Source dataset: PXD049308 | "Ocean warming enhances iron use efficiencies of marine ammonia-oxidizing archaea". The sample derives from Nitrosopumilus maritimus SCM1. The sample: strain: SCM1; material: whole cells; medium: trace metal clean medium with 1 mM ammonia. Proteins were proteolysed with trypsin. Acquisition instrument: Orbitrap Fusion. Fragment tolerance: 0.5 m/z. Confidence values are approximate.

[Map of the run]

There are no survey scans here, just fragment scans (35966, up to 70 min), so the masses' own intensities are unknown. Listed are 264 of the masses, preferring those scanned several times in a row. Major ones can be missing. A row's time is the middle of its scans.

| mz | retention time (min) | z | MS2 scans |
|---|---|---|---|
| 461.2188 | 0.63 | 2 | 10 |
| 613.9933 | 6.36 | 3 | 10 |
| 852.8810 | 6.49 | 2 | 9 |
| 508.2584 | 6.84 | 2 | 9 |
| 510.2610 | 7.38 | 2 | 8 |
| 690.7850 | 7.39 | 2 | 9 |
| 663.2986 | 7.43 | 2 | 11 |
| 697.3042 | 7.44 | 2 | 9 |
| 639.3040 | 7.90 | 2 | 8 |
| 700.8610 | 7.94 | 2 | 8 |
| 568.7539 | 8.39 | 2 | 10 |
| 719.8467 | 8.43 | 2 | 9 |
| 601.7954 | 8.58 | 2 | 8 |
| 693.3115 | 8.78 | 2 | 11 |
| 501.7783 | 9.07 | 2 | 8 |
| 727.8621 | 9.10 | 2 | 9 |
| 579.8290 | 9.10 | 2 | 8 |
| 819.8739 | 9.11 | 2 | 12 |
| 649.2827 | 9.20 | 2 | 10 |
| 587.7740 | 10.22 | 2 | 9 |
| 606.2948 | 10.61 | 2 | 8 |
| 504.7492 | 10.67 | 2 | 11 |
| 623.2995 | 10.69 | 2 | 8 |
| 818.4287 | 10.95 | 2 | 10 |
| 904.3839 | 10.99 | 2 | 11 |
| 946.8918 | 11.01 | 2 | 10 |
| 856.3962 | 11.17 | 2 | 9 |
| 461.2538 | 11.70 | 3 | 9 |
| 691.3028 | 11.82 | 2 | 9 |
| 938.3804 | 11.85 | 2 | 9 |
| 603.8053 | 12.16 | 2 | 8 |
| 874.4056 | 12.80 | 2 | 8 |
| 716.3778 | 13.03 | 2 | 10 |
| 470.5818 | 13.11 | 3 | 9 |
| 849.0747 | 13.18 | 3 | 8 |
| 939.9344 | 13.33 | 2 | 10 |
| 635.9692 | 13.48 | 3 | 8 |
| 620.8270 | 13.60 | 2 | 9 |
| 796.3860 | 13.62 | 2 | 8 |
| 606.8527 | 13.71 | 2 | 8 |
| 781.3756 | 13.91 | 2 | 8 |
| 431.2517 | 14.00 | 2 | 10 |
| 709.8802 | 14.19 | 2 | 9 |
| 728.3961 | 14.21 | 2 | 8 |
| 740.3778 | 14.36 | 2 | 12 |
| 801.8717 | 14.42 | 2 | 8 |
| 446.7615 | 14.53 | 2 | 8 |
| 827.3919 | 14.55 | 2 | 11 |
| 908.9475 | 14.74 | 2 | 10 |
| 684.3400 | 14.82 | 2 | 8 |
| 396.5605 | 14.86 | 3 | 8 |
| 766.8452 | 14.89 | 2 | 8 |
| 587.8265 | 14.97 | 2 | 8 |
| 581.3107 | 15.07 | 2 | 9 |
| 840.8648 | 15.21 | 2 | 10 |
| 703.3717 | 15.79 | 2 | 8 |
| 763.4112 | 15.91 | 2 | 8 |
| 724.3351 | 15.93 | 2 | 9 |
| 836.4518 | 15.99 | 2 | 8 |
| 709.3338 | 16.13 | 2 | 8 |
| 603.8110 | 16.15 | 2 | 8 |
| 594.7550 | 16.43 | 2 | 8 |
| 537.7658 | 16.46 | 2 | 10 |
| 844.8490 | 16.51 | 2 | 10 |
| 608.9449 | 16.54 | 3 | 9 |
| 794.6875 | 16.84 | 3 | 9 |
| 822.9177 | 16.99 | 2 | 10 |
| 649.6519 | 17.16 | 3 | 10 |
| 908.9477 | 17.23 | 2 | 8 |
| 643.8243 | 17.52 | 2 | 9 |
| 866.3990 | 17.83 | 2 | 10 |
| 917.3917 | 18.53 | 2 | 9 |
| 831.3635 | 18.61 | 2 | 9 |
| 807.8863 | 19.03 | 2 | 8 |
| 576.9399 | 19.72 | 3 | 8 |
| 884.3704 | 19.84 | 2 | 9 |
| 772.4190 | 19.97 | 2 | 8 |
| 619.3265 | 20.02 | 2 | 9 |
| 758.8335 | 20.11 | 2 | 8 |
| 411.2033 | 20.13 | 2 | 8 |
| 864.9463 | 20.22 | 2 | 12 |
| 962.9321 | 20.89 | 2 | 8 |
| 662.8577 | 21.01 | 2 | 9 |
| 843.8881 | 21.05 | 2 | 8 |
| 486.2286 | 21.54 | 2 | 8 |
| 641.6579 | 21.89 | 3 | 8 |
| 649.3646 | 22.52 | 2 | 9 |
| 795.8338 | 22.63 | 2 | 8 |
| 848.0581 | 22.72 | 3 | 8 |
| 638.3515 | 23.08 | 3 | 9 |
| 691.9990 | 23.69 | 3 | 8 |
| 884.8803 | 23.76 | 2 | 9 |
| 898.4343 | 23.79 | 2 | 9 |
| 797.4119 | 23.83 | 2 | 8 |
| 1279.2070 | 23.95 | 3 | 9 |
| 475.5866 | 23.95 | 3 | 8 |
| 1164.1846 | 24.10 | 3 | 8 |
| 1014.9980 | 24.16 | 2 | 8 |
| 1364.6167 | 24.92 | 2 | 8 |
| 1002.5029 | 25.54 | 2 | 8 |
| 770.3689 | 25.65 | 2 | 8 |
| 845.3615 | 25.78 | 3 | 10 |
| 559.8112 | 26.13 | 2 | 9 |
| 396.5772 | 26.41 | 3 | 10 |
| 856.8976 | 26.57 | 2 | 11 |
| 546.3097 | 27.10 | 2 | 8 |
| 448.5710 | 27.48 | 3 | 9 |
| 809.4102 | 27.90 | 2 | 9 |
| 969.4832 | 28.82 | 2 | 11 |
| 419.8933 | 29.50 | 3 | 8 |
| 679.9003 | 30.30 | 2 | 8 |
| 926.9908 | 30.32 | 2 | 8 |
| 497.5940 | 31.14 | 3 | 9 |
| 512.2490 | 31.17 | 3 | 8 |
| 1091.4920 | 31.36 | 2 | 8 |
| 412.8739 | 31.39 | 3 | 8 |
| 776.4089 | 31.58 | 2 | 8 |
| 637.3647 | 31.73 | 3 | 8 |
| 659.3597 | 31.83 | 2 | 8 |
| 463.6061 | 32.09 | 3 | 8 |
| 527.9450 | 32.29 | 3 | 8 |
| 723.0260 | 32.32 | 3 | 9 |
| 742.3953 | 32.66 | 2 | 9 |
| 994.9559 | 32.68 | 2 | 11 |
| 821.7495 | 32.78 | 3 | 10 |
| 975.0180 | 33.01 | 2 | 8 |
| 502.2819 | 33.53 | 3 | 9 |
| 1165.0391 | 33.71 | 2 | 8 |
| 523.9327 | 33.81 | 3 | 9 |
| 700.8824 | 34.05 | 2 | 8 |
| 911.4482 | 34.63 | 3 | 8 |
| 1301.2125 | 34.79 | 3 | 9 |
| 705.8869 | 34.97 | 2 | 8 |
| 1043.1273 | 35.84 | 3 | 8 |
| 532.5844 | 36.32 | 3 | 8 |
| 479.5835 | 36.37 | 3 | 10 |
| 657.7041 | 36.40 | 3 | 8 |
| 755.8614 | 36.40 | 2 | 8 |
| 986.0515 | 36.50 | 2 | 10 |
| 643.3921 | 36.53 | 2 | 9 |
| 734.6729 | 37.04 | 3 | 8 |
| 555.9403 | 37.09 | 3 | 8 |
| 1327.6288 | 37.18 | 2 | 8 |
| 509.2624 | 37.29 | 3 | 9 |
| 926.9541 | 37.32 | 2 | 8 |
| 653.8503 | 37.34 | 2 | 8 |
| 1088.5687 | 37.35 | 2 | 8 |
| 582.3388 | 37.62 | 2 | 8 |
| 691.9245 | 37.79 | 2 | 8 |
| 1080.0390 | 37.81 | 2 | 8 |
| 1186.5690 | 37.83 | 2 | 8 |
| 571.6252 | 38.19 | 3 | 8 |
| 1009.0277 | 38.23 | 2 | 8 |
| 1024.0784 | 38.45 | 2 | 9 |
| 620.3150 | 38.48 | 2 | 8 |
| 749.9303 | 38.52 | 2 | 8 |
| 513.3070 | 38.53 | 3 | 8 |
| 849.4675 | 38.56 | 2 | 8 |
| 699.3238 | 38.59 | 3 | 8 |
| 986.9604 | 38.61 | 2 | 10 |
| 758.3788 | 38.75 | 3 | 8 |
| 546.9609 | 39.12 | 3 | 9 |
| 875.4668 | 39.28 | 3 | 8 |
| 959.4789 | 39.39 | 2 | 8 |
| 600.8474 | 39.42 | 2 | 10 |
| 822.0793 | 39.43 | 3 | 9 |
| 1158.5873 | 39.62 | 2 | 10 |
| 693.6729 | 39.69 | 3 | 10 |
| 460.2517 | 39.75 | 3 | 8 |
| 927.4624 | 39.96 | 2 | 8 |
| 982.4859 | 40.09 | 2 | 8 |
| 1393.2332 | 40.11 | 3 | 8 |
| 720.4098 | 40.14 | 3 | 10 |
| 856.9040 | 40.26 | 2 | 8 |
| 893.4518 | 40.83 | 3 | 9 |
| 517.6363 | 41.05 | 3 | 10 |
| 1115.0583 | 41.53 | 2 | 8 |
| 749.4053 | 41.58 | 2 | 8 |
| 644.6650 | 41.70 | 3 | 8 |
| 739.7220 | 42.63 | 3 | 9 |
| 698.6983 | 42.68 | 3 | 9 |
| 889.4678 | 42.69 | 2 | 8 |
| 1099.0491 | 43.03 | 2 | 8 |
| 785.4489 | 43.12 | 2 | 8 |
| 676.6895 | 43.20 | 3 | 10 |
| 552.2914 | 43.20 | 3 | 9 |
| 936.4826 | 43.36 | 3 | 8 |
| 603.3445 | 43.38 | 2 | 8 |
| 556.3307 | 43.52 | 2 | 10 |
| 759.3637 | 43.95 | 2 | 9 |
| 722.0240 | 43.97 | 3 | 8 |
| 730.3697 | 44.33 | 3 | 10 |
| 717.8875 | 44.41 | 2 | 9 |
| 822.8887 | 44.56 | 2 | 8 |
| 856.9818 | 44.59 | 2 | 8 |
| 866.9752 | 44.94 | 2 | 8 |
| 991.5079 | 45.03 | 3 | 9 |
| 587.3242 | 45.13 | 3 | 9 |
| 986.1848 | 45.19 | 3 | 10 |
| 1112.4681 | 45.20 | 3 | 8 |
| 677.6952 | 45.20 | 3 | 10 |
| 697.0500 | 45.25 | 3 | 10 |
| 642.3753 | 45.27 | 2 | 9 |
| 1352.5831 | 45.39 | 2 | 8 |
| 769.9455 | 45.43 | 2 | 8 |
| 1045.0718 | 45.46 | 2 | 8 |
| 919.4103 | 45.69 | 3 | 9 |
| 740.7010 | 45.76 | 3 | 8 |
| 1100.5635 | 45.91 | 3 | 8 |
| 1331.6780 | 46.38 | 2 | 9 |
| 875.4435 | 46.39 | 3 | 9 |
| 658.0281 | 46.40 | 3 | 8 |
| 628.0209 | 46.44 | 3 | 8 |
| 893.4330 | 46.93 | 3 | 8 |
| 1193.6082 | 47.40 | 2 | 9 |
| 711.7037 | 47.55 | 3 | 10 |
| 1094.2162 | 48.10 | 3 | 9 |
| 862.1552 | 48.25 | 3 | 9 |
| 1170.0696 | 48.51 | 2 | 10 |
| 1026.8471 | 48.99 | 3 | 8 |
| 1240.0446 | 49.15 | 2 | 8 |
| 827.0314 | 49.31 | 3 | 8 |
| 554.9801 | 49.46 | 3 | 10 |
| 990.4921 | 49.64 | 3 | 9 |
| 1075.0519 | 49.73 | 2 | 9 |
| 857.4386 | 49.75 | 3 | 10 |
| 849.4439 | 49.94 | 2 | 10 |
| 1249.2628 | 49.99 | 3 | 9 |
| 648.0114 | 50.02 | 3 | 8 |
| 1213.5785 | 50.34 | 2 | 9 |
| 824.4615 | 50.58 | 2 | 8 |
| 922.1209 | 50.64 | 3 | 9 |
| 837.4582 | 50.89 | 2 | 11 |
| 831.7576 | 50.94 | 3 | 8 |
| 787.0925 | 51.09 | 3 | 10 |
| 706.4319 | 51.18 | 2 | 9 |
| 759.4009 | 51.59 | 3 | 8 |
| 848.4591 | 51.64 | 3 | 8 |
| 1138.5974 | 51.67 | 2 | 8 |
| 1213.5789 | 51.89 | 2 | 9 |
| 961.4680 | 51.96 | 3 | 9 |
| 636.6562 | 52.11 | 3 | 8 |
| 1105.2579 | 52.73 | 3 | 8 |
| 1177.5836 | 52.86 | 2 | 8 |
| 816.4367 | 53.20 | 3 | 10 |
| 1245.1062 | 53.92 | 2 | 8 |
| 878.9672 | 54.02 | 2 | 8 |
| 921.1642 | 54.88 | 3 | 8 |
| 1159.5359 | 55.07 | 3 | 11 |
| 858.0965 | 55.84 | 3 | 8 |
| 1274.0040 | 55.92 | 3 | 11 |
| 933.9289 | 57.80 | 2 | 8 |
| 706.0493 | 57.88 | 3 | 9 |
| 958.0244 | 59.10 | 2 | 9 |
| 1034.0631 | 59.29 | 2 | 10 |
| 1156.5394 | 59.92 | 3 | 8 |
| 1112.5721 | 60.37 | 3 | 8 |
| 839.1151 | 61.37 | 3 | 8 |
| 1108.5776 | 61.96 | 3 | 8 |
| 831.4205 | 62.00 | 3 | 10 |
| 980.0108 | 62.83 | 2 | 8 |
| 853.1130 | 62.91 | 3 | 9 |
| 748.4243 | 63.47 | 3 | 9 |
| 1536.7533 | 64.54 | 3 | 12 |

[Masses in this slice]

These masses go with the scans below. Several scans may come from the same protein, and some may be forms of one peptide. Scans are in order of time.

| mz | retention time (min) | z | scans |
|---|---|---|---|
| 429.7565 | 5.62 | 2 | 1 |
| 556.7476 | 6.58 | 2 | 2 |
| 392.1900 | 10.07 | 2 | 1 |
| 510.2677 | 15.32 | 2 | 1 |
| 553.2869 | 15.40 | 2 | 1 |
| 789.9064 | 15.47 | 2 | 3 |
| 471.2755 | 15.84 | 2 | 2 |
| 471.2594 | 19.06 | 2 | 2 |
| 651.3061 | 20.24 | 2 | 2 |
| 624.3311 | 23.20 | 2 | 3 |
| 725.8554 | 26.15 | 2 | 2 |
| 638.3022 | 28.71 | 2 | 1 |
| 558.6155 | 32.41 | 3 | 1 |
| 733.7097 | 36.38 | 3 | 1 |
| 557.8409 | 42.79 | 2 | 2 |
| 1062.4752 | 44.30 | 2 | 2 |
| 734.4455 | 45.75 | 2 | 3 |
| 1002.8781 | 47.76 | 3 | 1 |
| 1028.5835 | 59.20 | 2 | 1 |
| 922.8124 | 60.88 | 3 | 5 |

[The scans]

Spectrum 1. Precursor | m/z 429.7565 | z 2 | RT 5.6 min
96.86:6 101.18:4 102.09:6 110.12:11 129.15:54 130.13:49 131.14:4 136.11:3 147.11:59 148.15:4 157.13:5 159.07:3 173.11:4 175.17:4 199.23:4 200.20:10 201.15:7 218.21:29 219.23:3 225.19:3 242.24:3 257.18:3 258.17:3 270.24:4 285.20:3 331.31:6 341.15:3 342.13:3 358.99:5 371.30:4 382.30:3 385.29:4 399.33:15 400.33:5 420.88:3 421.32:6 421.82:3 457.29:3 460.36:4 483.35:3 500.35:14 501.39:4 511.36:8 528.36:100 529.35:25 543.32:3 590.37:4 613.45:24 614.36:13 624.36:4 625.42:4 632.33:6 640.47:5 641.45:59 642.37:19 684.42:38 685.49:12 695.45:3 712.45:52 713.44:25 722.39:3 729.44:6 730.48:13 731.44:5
Fragment ions: 147.11 -> y1 +K; 218.21 -> y2 +A; 331.31 -> y3 +I; 460.36 -> y4 +E; 270.24 -> b2 +RL; 399.33 -> b3 +E; 528.36 -> b4 +E; 641.45 -> b5 +I; 712.45 -> b6 +A; 200.20 -> y2-H2O; 382.30 -> b3-NH3; 511.36 -> b4-NH3; 624.36 -> b5-NH3; 695.45 -> b6-NH3; 129.15 -> a1; 242.24 -> a2; 371.30 -> a3; 500.35 -> a4; 613.45 -> a5; 400.33 -> b3 iso1; 529.35 -> b4 iso1; 642.37 -> b5 iso1; 713.44 -> b6 iso1
Likeliest peptide: RLEEIAK
ID confidence: 0.99

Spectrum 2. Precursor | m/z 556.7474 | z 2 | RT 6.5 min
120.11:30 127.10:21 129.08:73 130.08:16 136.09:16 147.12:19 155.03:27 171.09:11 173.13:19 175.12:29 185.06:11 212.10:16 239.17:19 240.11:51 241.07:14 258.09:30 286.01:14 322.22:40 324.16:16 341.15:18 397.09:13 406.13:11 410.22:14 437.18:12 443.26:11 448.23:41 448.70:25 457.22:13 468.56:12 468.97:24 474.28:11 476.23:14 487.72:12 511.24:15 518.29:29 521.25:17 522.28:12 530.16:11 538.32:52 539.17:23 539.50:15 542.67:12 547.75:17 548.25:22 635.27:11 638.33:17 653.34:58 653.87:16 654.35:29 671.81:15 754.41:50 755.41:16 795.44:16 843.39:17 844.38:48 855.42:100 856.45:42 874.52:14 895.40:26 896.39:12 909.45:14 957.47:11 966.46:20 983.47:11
Fragment ions: 175.12 -> y1 +R; 322.22 -> y2 +F; 538.32 -> y4 +SE; 653.34 -> y5 +D; 754.41 -> y6 +T; 855.42 -> y7 +T; 983.47 -> y8 +Q; 258.09 -> b2 +EQ; 521.25 -> y4-NH3; 635.27 -> y5-H2O; 966.46 -> y8-NH3; 240.11 -> b2-H2O; 341.15 -> b3-H2O; 443.26 -> b4-NH3; 547.75 -> precursor-H2O^2; 120.11 -> F immonium; 539.17 -> y4 iso1; 755.41 -> y6 iso1; 856.45 -> y7 iso1
Likeliest peptide: EQTTDSEFR
ID confidence: 0.99

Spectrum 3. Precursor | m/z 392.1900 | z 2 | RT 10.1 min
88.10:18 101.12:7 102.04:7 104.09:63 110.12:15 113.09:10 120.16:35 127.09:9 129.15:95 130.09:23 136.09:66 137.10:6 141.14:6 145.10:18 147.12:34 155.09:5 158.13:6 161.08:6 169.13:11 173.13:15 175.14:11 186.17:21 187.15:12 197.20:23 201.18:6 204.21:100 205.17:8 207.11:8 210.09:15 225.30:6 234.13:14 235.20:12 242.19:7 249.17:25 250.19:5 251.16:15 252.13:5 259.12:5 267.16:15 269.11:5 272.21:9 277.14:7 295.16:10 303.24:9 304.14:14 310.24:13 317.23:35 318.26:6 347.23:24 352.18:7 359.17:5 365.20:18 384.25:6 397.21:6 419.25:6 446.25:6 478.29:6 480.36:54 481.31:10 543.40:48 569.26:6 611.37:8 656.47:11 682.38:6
Fragment ions: 147.12 -> y1 +K; 204.21 -> y2 +G; 317.23 -> y3 +I; 480.36 -> y4 +Y; 611.37 -> y5 +M; 173.13 -> b2 +DG; 304.14 -> b3 +M; 129.15 -> y1-H2O; 186.17 -> y2-H2O; 155.09 -> b2-H2O; 88.10 -> a1; 145.10 -> a2; 104.09 -> M immonium; 136.09 -> Y immonium; 481.31 -> y4 iso1
Likeliest peptide: DGMYIGK
ID confidence: 0.99

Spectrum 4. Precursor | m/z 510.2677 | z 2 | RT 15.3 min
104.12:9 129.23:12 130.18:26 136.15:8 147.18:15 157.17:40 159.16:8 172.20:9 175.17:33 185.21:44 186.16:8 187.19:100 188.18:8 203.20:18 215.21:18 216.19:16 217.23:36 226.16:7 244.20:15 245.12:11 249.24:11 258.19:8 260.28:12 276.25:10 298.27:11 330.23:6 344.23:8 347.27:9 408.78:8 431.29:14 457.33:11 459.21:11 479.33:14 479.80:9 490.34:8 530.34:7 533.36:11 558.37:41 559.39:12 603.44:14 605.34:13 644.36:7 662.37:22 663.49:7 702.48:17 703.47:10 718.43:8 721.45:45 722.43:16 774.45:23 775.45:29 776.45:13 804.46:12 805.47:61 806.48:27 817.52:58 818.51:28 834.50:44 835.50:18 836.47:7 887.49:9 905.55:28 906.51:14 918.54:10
Fragment ions: 147.18 -> y1 +K; 260.28 -> y2 +L; 603.44 -> y5 +DEV; 702.48 -> y6 +V; 817.52 -> y7 +D; 918.54 -> y8 +T; 203.20 -> b2 +TT; 129.23 -> y1-H2O; 130.18 -> y1-NH3; 185.21 -> b2-H2O; 644.36 -> b6-NH3; 175.17 -> a2; 703.47 -> y6 iso1; 818.51 -> y7 iso1
Likeliest peptide: TTDVDEVLK
ID confidence: 0.99

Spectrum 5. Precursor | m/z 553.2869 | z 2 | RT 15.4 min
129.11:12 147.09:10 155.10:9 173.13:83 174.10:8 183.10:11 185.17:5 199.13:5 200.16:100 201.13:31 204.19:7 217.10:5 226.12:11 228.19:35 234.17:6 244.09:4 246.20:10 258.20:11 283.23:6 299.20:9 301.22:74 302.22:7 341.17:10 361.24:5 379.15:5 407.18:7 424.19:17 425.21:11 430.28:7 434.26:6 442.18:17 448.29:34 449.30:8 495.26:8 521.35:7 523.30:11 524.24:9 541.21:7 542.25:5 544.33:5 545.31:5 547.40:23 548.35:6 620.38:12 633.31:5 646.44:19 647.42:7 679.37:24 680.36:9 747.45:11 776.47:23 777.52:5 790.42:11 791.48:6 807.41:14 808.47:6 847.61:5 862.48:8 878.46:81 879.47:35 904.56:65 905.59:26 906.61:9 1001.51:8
Fragment ions: 147.09 -> y1 +K; 246.20 -> y2 +V; 361.24 -> y3 +D; 679.37 -> y6 +GNF; 807.41 -> y7 +Q; 878.46 -> y8 +A; 228.19 -> b2 +NI; 299.20 -> b3 +A; 129.11 -> y1-H2O; 790.42 -> y7-NH3; 200.16 -> a2; 544.33 -> precursor-H2O^2; 680.36 -> y6 iso1; 791.48 -> y7-NH3 iso1; 808.47 -> y7 iso1; 879.47 -> y8 iso1
Likeliest peptide: NIAQGNFDVK
ID confidence: 0.98

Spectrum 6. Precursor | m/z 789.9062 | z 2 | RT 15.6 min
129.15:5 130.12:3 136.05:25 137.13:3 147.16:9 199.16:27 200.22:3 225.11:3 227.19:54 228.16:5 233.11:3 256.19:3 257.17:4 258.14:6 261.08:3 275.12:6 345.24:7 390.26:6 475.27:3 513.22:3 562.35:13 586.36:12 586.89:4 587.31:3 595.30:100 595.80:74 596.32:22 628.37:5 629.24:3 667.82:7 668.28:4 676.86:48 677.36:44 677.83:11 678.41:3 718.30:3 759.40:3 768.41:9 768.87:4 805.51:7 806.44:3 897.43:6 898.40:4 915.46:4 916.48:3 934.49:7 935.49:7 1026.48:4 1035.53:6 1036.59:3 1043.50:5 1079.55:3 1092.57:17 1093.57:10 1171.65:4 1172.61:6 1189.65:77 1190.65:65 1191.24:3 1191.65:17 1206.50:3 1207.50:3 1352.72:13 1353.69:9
Fragment ions: 147.16 -> y1 +K; 275.12 -> y2 +Q; 475.27 -> y4 +SI; 562.35 -> y5 +S; 677.36 -> y6 +D; 805.51 -> y7 +Q; 934.49 -> y8 +E; 1035.53 -> y9 +T; 1092.57 -> y10 +G; 1189.65 -> y11 +P; 595.30 -> y11^2; 1352.72 -> y12 +Y; 676.86 -> y12^2; 227.19 -> b2 +IL; 390.26 -> b3 +Y; 129.15 -> y1-H2O; 257.17 -> y2-H2O; 258.14 -> y2-NH3; 1171.65 -> y11-H2O; 1172.61 -> y11-NH3; 586.36 -> y11-H2O^2; 628.37 -> b6-NH3; 199.16 -> a2; 136.05 -> Y immonium; 629.24 -> b6-NH3 iso1; 806.44 -> y7 iso1; 1036.59 -> y9 iso1; 1093.57 -> y10 iso1; 1190.65 -> y11 iso1; 1353.69 -> y12 iso1
Likeliest peptide: ILYPGTEQDSSIQK
ID confidence: 0.99

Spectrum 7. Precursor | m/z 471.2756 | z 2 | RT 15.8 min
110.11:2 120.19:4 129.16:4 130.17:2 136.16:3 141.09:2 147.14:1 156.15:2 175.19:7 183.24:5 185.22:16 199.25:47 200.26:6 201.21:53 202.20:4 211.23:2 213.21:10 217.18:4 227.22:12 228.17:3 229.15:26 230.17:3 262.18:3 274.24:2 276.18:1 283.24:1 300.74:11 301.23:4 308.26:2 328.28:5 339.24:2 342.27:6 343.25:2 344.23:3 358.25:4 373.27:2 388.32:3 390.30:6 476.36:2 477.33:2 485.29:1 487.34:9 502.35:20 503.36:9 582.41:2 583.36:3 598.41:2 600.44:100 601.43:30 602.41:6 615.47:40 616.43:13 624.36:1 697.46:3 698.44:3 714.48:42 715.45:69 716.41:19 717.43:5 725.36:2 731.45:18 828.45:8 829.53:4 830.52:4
Fragment ions: 175.19 -> y1 +R; 262.18 -> y2 +S; 390.30 -> y3 +Q; 503.36 -> y4 +I; 600.44 -> y5 +P; 300.74 -> y5^2; 715.45 -> y6 +D; 358.25 -> y6^2; 828.45 -> y7 +I; 227.22 -> b2 +II; 342.27 -> b3 +D; 373.27 -> y3-NH3; 583.36 -> y5-NH3; 697.46 -> y6-H2O; 199.25 -> a2; 601.43 -> y5 iso1; 716.41 -> y6 iso1; 829.53 -> y7 iso1
Likeliest peptide: IIDPIQSR
ID confidence: 0.99

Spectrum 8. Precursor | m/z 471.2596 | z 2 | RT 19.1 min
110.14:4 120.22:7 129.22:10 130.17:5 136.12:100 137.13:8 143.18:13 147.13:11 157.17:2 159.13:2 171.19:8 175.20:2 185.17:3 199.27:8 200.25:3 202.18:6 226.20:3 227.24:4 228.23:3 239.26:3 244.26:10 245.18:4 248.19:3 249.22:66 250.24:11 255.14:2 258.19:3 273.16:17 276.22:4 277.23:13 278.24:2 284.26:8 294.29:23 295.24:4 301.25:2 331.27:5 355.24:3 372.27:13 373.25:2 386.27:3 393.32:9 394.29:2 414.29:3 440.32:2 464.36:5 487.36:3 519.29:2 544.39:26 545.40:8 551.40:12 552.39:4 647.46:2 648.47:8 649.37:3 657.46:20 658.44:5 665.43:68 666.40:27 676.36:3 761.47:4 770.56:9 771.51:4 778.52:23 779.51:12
Fragment ions: 147.13 -> y1 +K; 294.29 -> y2 +F; 393.32 -> y3 +V; 464.36 -> y4 +A; 551.40 -> y5 +S; 665.43 -> y6 +N; 778.52 -> y7 +L; 277.23 -> b2 +YL; 129.22 -> y1-H2O; 647.46 -> y6-H2O; 761.47 -> y7-NH3; 249.22 -> a2; 120.22 -> F immonium; 394.29 -> y3 iso1; 552.39 -> y5 iso1; 666.40 -> y6 iso1; 779.51 -> y7 iso1
Likeliest peptide: YLNSAVFK
ID confidence: 0.99

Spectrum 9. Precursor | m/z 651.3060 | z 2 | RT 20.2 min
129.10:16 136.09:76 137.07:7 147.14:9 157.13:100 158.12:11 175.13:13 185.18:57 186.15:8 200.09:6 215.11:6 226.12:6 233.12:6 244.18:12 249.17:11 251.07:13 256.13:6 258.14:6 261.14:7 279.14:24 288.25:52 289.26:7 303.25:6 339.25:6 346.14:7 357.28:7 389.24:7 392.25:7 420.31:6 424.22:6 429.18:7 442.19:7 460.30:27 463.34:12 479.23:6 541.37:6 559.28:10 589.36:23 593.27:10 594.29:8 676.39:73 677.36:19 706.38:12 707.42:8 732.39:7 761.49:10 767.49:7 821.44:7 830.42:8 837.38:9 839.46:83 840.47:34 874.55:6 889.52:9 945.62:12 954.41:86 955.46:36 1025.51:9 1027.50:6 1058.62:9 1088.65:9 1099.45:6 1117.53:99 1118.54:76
Fragment ions: 175.13 -> y1 +R; 288.25 -> y2 +L; 460.30 -> y4 +GD; 589.36 -> y5 +E; 676.39 -> y6 +S; 839.46 -> y7 +Y; 420.31 -> y7^2; 954.41 -> y8 +D; 1117.53 -> y9 +Y; 559.28 -> y9^2; 185.18 -> b2 +AI; 463.34 -> b4 +YD; 442.19 -> y4-H2O; 821.44 -> y7-H2O; 157.13 -> a2; 136.09 -> Y immonium; 677.36 -> y6 iso1; 840.47 -> y7 iso1; 955.46 -> y8 iso1; 1118.54 -> y9 iso1
Likeliest peptide: AIYDYSEGDLR
ID confidence: 0.99

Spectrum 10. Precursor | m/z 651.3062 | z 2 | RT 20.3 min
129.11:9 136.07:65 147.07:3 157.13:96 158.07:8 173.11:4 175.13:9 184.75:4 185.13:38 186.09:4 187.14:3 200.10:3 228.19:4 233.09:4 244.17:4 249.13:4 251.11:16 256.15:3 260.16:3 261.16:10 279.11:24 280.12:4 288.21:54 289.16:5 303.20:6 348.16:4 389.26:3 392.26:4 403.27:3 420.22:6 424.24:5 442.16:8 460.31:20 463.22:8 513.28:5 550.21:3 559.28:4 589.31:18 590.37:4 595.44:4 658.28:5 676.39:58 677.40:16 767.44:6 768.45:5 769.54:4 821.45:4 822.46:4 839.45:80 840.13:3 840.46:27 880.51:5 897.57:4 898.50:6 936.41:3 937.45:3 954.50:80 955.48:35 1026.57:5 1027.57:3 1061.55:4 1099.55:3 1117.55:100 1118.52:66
Same precursor as scan 9 and at about the same time. The peaks in common include that scan's y4, y5, y6, y7, y7^2, y8, y9 and y9^2.
Fragment ions: 175.13 -> y1 +R; 288.21 -> y2 +L; 403.27 -> y3 +D; 460.31 -> y4 +G; 589.31 -> y5 +E; 676.39 -> y6 +S; 839.45 -> y7 +Y; 420.22 -> y7^2; 954.50 -> y8 +D; 1117.55 -> y9 +Y; 559.28 -> y9^2; 185.13 -> b2 +AI; 348.16 -> b3 +Y; 463.22 -> b4 +D; 658.28 -> y6-H2O; 821.45 -> y7-H2O; 936.41 -> y8-H2O; 937.45 -> y8-NH3; 157.13 -> a2; 136.07 -> Y immonium; 590.37 -> y5 iso1; 677.40 -> y6 iso1; 955.48 -> y8 iso1; 1118.52 -> y9 iso1
Likeliest peptide: AIYDYSEGDLR
ID confidence: 0.99

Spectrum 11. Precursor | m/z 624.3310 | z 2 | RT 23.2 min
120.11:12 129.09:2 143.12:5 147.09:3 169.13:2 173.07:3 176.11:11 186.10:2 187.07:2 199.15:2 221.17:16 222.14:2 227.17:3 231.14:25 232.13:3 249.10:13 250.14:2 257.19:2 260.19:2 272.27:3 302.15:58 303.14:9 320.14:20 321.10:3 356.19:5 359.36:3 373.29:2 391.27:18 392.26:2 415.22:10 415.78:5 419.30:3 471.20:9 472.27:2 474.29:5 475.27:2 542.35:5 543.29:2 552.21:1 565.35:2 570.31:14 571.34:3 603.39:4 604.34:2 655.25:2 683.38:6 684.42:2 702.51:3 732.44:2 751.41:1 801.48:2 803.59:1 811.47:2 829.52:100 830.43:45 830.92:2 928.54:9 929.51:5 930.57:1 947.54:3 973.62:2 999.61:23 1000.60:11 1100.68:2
Fragment ions: 147.09 -> y1 +K; 260.19 -> y2 +I; 359.36 -> y3 +V; 474.29 -> y4 +D; 603.39 -> y5 +E; 829.52 -> y7 +PE; 415.22 -> y7^2; 928.54 -> y8 +V; 999.61 -> y9 +A; 1100.68 -> y10 +T; 249.10 -> b2 +FT; 320.14 -> b3 +A; 419.30 -> b4 +V; 129.09 -> y1-H2O; 231.14 -> b2-H2O; 221.17 -> a2; 391.27 -> a4; 302.15 -> b3-H2O or y5^2; 475.27 -> y4 iso1; 604.34 -> y5 iso1; 830.43 -> y7 iso1; 929.51 -> y8 iso1; 1000.60 -> y9 iso1
Likeliest peptide: FTAVPEEDVIK
ID confidence: 0.99

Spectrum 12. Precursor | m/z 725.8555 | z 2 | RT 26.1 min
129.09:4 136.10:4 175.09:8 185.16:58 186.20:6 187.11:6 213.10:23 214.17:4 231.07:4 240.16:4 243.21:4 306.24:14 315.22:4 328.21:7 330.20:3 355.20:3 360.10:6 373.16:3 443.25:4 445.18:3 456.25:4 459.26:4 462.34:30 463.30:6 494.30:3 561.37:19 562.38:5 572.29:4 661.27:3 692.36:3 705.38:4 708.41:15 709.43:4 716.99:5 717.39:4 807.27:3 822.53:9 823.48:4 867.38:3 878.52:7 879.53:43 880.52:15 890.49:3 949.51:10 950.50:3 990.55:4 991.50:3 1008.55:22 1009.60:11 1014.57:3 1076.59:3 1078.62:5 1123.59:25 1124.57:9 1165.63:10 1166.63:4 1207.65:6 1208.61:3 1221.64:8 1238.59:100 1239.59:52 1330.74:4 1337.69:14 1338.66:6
Fragment ions: 175.09 -> y1 +R; 306.24 -> y2 +M; 462.34 -> y4 +GV; 561.37 -> y5 +V; 708.41 -> y6 +F; 822.53 -> y7 +N; 879.53 -> y8 +G; 1008.55 -> y9 +E; 1123.59 -> y10 +D; 1238.59 -> y11 +D; 1337.69 -> y12 +V; 213.10 -> b2 +IV; 328.21 -> b3 +D; 443.25 -> b4 +D; 572.29 -> b5 +E; 890.49 -> b8 +GNF; 445.18 -> y4-NH3; 990.55 -> y9-H2O; 1221.64 -> y11-NH3; 185.16 -> a2; 716.99 -> precursor-H2O^2; 463.30 -> y4 iso1; 709.43 -> y6 iso1; 823.48 -> y7 iso1; 880.52 -> y8 iso1; 1009.60 -> y9 iso1; 1124.57 -> y10 iso1; 1239.59 -> y11 iso1; 1338.66 -> y12 iso1
Likeliest peptide: IVDDEGNFVGVMR
ID confidence: 0.99

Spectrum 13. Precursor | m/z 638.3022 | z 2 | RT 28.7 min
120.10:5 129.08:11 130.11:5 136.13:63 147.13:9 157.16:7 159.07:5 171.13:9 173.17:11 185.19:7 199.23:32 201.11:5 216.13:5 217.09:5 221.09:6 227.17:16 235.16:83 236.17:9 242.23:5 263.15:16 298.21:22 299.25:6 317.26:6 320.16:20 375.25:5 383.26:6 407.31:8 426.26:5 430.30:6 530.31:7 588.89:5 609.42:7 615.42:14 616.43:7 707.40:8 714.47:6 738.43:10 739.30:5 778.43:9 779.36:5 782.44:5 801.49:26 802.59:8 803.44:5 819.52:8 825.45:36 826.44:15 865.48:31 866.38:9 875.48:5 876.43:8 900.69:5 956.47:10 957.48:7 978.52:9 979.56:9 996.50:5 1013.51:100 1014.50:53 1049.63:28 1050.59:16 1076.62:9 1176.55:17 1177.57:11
Fragment ions: 147.13 -> y1 +K; 407.31 -> y3 +FL; 609.42 -> y5 +SD; 738.43 -> y6 +E; 825.45 -> y7 +S; 956.47 -> y8 +M; 1013.51 -> y9 +G; 1176.55 -> y10 +Y; 588.89 -> y10^2; 263.15 -> b2 +VY; 320.16 -> b3 +G; 129.08 -> y1-H2O; 242.23 -> y2-H2O; 996.50 -> y9-NH3; 235.16 -> a2; 120.10 -> F immonium; 136.13 -> Y immonium; 739.30 -> y6 iso1; 826.44 -> y7 iso1; 957.48 -> y8 iso1; 1014.50 -> y9 iso1; 1177.57 -> y10 iso1
Likeliest peptide: VYGMSESDFLK
ID confidence: 0.99

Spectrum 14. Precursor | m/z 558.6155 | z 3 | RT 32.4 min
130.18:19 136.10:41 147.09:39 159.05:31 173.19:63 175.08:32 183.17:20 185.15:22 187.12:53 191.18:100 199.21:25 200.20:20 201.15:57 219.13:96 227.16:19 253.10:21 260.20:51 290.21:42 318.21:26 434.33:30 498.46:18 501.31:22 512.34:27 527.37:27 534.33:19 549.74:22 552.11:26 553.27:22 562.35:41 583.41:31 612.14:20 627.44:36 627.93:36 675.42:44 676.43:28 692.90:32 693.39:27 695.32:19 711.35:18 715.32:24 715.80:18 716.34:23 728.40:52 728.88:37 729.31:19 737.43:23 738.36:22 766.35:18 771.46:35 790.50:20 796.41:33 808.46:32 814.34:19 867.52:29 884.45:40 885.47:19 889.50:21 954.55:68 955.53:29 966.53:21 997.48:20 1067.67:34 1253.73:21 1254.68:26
Fragment ions: 147.09 -> y1 +K; 260.20 -> y2 +L; 512.34 -> y4 +HD; 583.41 -> y5 +A; 796.41 -> y7 +NV; 867.52 -> y8 +A; 434.33 -> y8^2; 954.55 -> y9 +S; 1067.67 -> y10 +L; 534.33 -> y10^2; 1253.73 -> y12 +GE; 627.44 -> y12^2; 692.90 -> y13^2 +M; 728.40 -> y14^2 +A; 219.13 -> b2 +FA; 290.21 -> b3 +A; 201.15 -> b2-H2O; 191.18 -> a2; 955.53 -> y9 iso1
Likeliest peptide: FAAMGELSANVAHDLK
ID confidence: 0.99

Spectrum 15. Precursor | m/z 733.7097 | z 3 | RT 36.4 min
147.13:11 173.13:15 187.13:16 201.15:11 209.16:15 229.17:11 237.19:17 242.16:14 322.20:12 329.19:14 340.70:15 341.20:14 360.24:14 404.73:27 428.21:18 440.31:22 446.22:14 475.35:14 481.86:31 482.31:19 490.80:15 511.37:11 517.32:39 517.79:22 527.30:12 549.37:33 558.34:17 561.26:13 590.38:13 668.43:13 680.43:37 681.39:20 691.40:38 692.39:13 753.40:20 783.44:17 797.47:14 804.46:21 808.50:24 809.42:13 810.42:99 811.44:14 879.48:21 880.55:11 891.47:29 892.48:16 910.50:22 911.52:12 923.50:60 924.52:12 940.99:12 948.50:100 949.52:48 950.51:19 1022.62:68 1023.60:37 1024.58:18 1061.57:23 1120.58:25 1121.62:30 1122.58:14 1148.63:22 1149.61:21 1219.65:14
Fragment ions: 147.13 -> y1 +K; 360.24 -> y3 +NV; 475.35 -> y4 +D; 691.40 -> y6 +SE; 804.46 -> y7 +I; 891.47 -> y8 +S; 446.22 -> y8^2; 948.50 -> y9 +G; 1061.57 -> y10 +L; 1148.63 -> y11 +S; 1219.65 -> y12 +A; 209.16 -> b2 +HA; 322.20 -> b3 +I; 549.37 -> b5 +NL; 680.43 -> b6 +M; 340.70 -> b6^2; 808.50 -> b7 +Q; 404.73 -> b7^2; 879.48 -> b8 +A; 440.31 -> b8^2; 490.80 -> b9^2 +T; 229.17 -> y2-NH3; 1022.62 -> y20-H2O^2; 517.32 -> b10-H2O^2; 1120.58 -> b11-H2O; 681.39 -> b6 iso1; 692.39 -> y6 iso1; 809.42 -> b7 iso1; 880.55 -> b8 iso1; 892.48 -> y8 iso1; 949.52 -> y9 iso1
Likeliest peptide: HAINLMQATASLGSISEDNVK
ID confidence: 0.99

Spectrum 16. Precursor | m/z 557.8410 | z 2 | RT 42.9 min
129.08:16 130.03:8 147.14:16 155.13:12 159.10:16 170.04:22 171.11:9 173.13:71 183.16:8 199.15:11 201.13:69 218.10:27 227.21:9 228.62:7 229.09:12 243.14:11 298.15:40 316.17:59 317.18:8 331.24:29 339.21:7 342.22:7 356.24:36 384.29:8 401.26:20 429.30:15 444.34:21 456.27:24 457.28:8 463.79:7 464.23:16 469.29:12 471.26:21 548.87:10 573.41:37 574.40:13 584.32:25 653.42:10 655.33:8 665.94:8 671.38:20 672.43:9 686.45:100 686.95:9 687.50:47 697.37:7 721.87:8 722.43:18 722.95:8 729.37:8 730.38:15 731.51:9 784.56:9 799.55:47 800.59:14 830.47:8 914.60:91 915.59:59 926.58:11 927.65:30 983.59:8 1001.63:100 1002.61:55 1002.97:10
Fragment ions: 147.14 -> y1 +K; 218.10 -> y2 +A; 331.24 -> y3 +I; 444.34 -> y4 +I; 573.41 -> y5 +E; 686.45 -> y6 +L; 799.55 -> y7 +I; 914.60 -> y8 +D; 1001.63 -> y9 +S; 201.13 -> b2 +LS; 316.17 -> b3 +D; 429.30 -> b4 +I; 671.38 -> b6 +LE; 784.56 -> b7 +I; 129.08 -> y1-H2O; 983.59 -> y9-H2O; 183.16 -> b2-H2O; 298.15 -> b3-H2O; 653.42 -> b6-H2O; 173.13 -> a2; 401.26 -> a4; 548.87 -> precursor-H2O^2; 574.40 -> y5 iso1; 672.43 -> b6 iso1; 800.59 -> y7 iso1; 915.59 -> y8 iso1; 1002.61 -> y9 iso1
Likeliest peptide: LSDILEIIAK
ID confidence: 0.99

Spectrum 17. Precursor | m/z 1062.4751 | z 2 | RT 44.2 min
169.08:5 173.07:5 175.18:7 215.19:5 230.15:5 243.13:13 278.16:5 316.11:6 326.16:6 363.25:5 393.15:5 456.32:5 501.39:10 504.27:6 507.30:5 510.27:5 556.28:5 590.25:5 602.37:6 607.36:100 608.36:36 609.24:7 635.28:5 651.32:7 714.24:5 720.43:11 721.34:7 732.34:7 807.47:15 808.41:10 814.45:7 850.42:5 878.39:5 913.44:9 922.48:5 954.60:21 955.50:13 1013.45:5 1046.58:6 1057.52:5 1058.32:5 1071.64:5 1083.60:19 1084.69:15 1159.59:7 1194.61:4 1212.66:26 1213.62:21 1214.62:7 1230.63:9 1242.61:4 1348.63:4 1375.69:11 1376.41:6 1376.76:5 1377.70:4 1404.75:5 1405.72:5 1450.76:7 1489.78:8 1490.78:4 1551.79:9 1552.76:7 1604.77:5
Fragment ions: 175.18 -> y1 +R; 363.25 -> y3 +GM; 510.27 -> y4 +F; 607.36 -> y5 +P; 720.43 -> y6 +I; 807.47 -> y7 +S; 954.60 -> y8 +F; 1083.60 -> y9 +E; 1212.66 -> y10 +E; 1375.69 -> y11 +Y; 1489.78 -> y12 +N; 1604.77 -> y13 +D; 243.13 -> b2 +LE; 635.28 -> b5 +YND; 1404.75 -> b11; 590.25 -> y5-NH3; 1194.61 -> y10-H2O; 732.34 -> b6-NH3; 215.19 -> a2; 1013.45 -> a8; 608.36 -> y5 iso1; 955.50 -> y8 iso1; 1084.69 -> y9 iso1; 1213.62 -> y10 iso1; 1405.72 -> b11 iso1; 1490.78 -> y12 iso1
Likeliest peptide: LEYNDNYEEFSIPFGMR
ID confidence: 0.99

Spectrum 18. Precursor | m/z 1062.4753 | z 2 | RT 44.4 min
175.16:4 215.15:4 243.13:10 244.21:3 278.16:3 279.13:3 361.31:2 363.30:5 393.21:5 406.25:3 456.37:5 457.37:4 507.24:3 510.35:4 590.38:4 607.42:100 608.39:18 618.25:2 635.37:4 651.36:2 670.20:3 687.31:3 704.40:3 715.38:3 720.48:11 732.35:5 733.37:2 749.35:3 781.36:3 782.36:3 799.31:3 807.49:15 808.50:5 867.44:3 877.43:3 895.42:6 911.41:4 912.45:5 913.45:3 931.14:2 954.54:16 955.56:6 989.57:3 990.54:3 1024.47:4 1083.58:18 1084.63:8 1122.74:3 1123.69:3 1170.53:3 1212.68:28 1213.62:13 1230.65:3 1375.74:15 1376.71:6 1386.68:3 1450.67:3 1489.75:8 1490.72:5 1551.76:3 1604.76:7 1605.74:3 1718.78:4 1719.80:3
Same precursor as scan 17 and at about the same time. The peaks in common include scan 17's y6, y7, y8, y9, y10, y11, y12 and y13.
Fragment ions: 175.16 -> y1 +R; 363.30 -> y3 +GM; 510.35 -> y4 +F; 607.42 -> y5 +P; 720.48 -> y6 +I; 807.49 -> y7 +S; 954.54 -> y8 +F; 1083.58 -> y9 +E; 1212.68 -> y10 +E; 1375.74 -> y11 +Y; 1489.75 -> y12 +N; 1604.76 -> y13 +D; 1718.78 -> y14 +N; 243.13 -> b2 +LE; 406.25 -> b3 +Y; 635.37 -> b5 +ND; 749.35 -> b6 +N; 912.45 -> b7 +Y; 1170.53 -> b9 +EE; 590.38 -> y5-NH3; 618.25 -> b5-NH3; 732.35 -> b6-NH3; 895.42 -> b7-NH3; 1024.47 -> b8-NH3; 1386.68 -> b11-H2O; 215.15 -> a2; 608.39 -> y5 iso1; 733.37 -> b6-NH3 iso1; 808.50 -> y7 iso1; 913.45 -> b7 iso1; 955.56 -> y8 iso1; 1084.63 -> y9 iso1; 1213.62 -> y10 iso1; 1490.72 -> y12 iso1; 1605.74 -> y13 iso1; 1719.80 -> y14 iso1
Likeliest peptide: LEYNDNYEEFSIPFGMR
ID confidence: 0.99

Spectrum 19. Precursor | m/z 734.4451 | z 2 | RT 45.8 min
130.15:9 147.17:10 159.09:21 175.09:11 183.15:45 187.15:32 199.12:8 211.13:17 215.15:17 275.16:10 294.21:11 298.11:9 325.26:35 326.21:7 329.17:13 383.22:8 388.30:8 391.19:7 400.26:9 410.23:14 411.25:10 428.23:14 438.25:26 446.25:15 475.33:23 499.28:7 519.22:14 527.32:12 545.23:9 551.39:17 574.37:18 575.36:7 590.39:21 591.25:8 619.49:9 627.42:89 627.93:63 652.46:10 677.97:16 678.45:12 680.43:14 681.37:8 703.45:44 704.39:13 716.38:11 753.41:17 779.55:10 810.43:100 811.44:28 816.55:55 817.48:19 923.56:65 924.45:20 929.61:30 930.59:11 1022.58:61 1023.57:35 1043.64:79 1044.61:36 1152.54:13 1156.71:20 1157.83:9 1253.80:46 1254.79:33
Fragment ions: 147.17 -> y1 +K; 275.16 -> y2 +Q; 388.30 -> y3 +I; 475.33 -> y4 +S; 574.37 -> y5 +V; 703.45 -> y6 +E; 816.55 -> y7 +I; 929.61 -> y8 +L; 1043.64 -> y9 +N; 1156.71 -> y10 +I; 1253.80 -> y11 +P; 627.42 -> y11^2; 677.97 -> y12^2 +T; 215.15 -> b2 +IT; 652.46 -> b6; 130.15 -> y1-NH3; 294.21 -> b3-H2O; 187.15 -> a2; 575.36 -> y5 iso1; 704.39 -> y6 iso1; 817.48 -> y7 iso1; 930.59 -> y8 iso1; 1044.61 -> y9 iso1; 1157.83 -> y10 iso1; 1254.79 -> y11 iso1
Likeliest peptide: ITPINLIEVSIQK
ID confidence: 0.99

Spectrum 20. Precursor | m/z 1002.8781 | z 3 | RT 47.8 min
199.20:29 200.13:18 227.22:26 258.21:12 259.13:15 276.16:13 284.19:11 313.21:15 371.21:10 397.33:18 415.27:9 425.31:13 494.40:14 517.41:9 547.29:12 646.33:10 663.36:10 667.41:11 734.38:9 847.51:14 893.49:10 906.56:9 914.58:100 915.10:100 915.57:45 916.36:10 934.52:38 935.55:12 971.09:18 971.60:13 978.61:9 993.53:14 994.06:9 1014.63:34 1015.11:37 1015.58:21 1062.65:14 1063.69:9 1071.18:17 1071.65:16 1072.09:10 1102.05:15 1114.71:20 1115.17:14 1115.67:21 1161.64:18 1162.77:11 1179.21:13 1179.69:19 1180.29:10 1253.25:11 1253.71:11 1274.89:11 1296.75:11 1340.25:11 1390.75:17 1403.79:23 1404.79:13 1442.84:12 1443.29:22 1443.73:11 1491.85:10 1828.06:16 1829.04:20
Fragment ions: 494.40 -> y4; 934.52 -> y8; 1062.65 -> y9 +K; 1161.64 -> y10 +V; 1274.89 -> y11 +I; 1403.79 -> y12 +E; 1828.06 -> y16; 914.58 -> y16^2; 971.09 -> y17^2 +I; 1014.63 -> y18^2 +S; 1071.18 -> y19^2 +L; 1114.71 -> y20^2 +S; 1179.21 -> y21^2 +E; 227.22 -> b2 +II; 415.27 -> b4 +TS; 978.61 -> b9; 397.33 -> b4-H2O; 847.51 -> b8-H2O; 199.20 -> a2; 935.55 -> y8 iso1; 1063.69 -> y9 iso1; 1162.77 -> y10 iso1; 1404.79 -> y12 iso1; 1829.04 -> y16 iso1
Likeliest peptide: IITSSFESLSIPNNVEIVKPDIDFTVK isolated at M+1
ID confidence: 0.65
Competing matches: IITSSFESLSIPNN(deam)VEIVKPDIDFTVK 0.20; IITSSFESLSIPN(deam)NVEIVKPDIDFTVK 0.10

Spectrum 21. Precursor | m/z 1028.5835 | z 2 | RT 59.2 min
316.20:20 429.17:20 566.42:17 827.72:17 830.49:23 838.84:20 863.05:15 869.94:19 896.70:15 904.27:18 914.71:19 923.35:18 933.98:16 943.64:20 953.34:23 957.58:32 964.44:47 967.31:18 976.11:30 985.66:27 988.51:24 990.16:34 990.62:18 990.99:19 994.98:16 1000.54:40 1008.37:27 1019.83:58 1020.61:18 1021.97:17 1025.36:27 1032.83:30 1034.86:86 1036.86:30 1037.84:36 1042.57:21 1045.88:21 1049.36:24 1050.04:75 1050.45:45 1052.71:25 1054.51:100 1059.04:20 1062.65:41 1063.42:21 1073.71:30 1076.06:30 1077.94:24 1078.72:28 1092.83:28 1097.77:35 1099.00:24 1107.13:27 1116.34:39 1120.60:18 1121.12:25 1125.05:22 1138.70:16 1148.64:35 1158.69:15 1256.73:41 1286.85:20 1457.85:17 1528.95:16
Fragment ions: 830.49 -> y8; 943.64 -> y9 +I; 1286.85 -> y12 +TEI; 1528.95 -> y14 +NQ; 429.17 -> b4; 1000.54 -> b9; 1019.83 -> precursor-H2O^2
Likeliest peptide: LSEVVNQTEIIGSLEALIK
ID confidence: 0.90

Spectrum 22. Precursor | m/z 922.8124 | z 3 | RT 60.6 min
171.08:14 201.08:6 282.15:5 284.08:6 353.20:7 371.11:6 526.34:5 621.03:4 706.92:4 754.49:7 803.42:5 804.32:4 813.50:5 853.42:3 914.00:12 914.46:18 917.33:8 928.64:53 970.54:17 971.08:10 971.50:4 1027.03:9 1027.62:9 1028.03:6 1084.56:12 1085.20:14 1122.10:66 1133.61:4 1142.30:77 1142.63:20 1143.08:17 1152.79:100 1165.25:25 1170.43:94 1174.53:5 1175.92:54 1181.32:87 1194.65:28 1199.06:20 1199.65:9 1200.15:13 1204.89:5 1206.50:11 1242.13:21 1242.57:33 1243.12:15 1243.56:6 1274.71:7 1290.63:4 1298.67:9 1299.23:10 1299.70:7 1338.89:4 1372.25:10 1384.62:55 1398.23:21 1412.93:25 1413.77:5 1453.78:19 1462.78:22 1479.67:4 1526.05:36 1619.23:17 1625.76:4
Fragment ions: 803.42 -> y7; 1412.93 -> y12; 706.92 -> y12^2; 914.00 -> y16^2; 970.54 -> y17^2 +L; 1027.03 -> y18^2 +I; 1084.56 -> y19^2 +D; 1142.30 -> y20^2 +D; 1199.06 -> y21^2 +L; 1242.57 -> y22^2 +S; 1298.67 -> y23^2 +L; 171.08 -> b2 +VA; 1142.63 -> b11; 353.20 -> b4-H2O; 1413.77 -> y12 iso1
Likeliest peptide: VALSLDDILSDLVDDHEILQQTGTR
ID confidence: 0.99

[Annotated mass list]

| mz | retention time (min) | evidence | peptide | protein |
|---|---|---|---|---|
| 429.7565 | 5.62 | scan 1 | RLEEIAK | Replication factor C small subunit (A9A308) |
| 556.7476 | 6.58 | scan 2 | EQTTDSEFR | histidine kinase (A9A5U8) |
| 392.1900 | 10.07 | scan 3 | DGMYIGK | histidine kinase (A9A5U8) |
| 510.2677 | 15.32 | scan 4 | TTDVDEVLK | Replication factor C small subunit (A9A308) |
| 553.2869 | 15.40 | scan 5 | NIAQGNFDVK | histidine kinase (A9A5U8) |
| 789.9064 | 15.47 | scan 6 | ILYPGTEQDSSIQK | histidine kinase (A9A5U8) |
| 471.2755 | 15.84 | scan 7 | IIDPIQSR | Replication factor C small subunit (A9A308) |
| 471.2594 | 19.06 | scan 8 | YLNSAVFK | Replication factor C small subunit (A9A308) |
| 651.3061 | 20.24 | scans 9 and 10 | AIYDYSEGDLR | Replication factor C small subunit (A9A308) |
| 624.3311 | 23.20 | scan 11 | FTAVPEEDVIK | Replication factor C small subunit (A9A308) |
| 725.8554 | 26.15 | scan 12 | IVDDEGNFVGVMR | histidine kinase (A9A5U8) |
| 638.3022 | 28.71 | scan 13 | VYGMSESDFLK | Replication factor C small subunit (A9A308) |
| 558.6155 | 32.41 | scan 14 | FAAMGELSANVAHDLK | histidine kinase (A9A5U8) |
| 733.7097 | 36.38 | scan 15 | HAINLMQATASLGSISEDNVK | Replication factor C small subunit (A9A308) |
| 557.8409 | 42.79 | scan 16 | LSDILEIIAK | Replication factor C small subunit (A9A308) |
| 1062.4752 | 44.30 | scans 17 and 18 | LEYNDNYEEFSIPFGMR | histidine kinase (A9A5U8) |
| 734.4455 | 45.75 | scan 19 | ITPINLIEVSIQK | histidine kinase (A9A5U8) |
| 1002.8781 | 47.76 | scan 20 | IITSSFESLSIPNNVEIVKPDIDFTVK isolated at M+1 (uncertain) | histidine kinase (A9A5U8) |
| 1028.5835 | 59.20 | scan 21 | LSEVVNQTEIIGSLEALIK | Replication factor C small subunit (A9A308) |
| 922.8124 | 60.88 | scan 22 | VALSLDDILSDLVDDHEILQQTGTR | histidine kinase (A9A5U8) |

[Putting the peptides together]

- Scans 1, 4, 7, 8, 9, 10, 11, 13, 15, 16 and 21: 10 peptides of Replication factor C small subunit (Nmar_0240, A9A308). These scans cover residues 16-34, 146-153, 159-176, 189-220, 228-236, 256-274 and 280-289 of its 316 residues.
- Scans 2, 3, 5, 6, 12, 14, 17, 18, 19, 20 and 22: 10 peptides of histidine kinase (Nmar_1207, A9A5U8). These scans cover residues 50-58, 124-185, 196-209, 309-318, 363-378 and 430-469 of its 577 residues.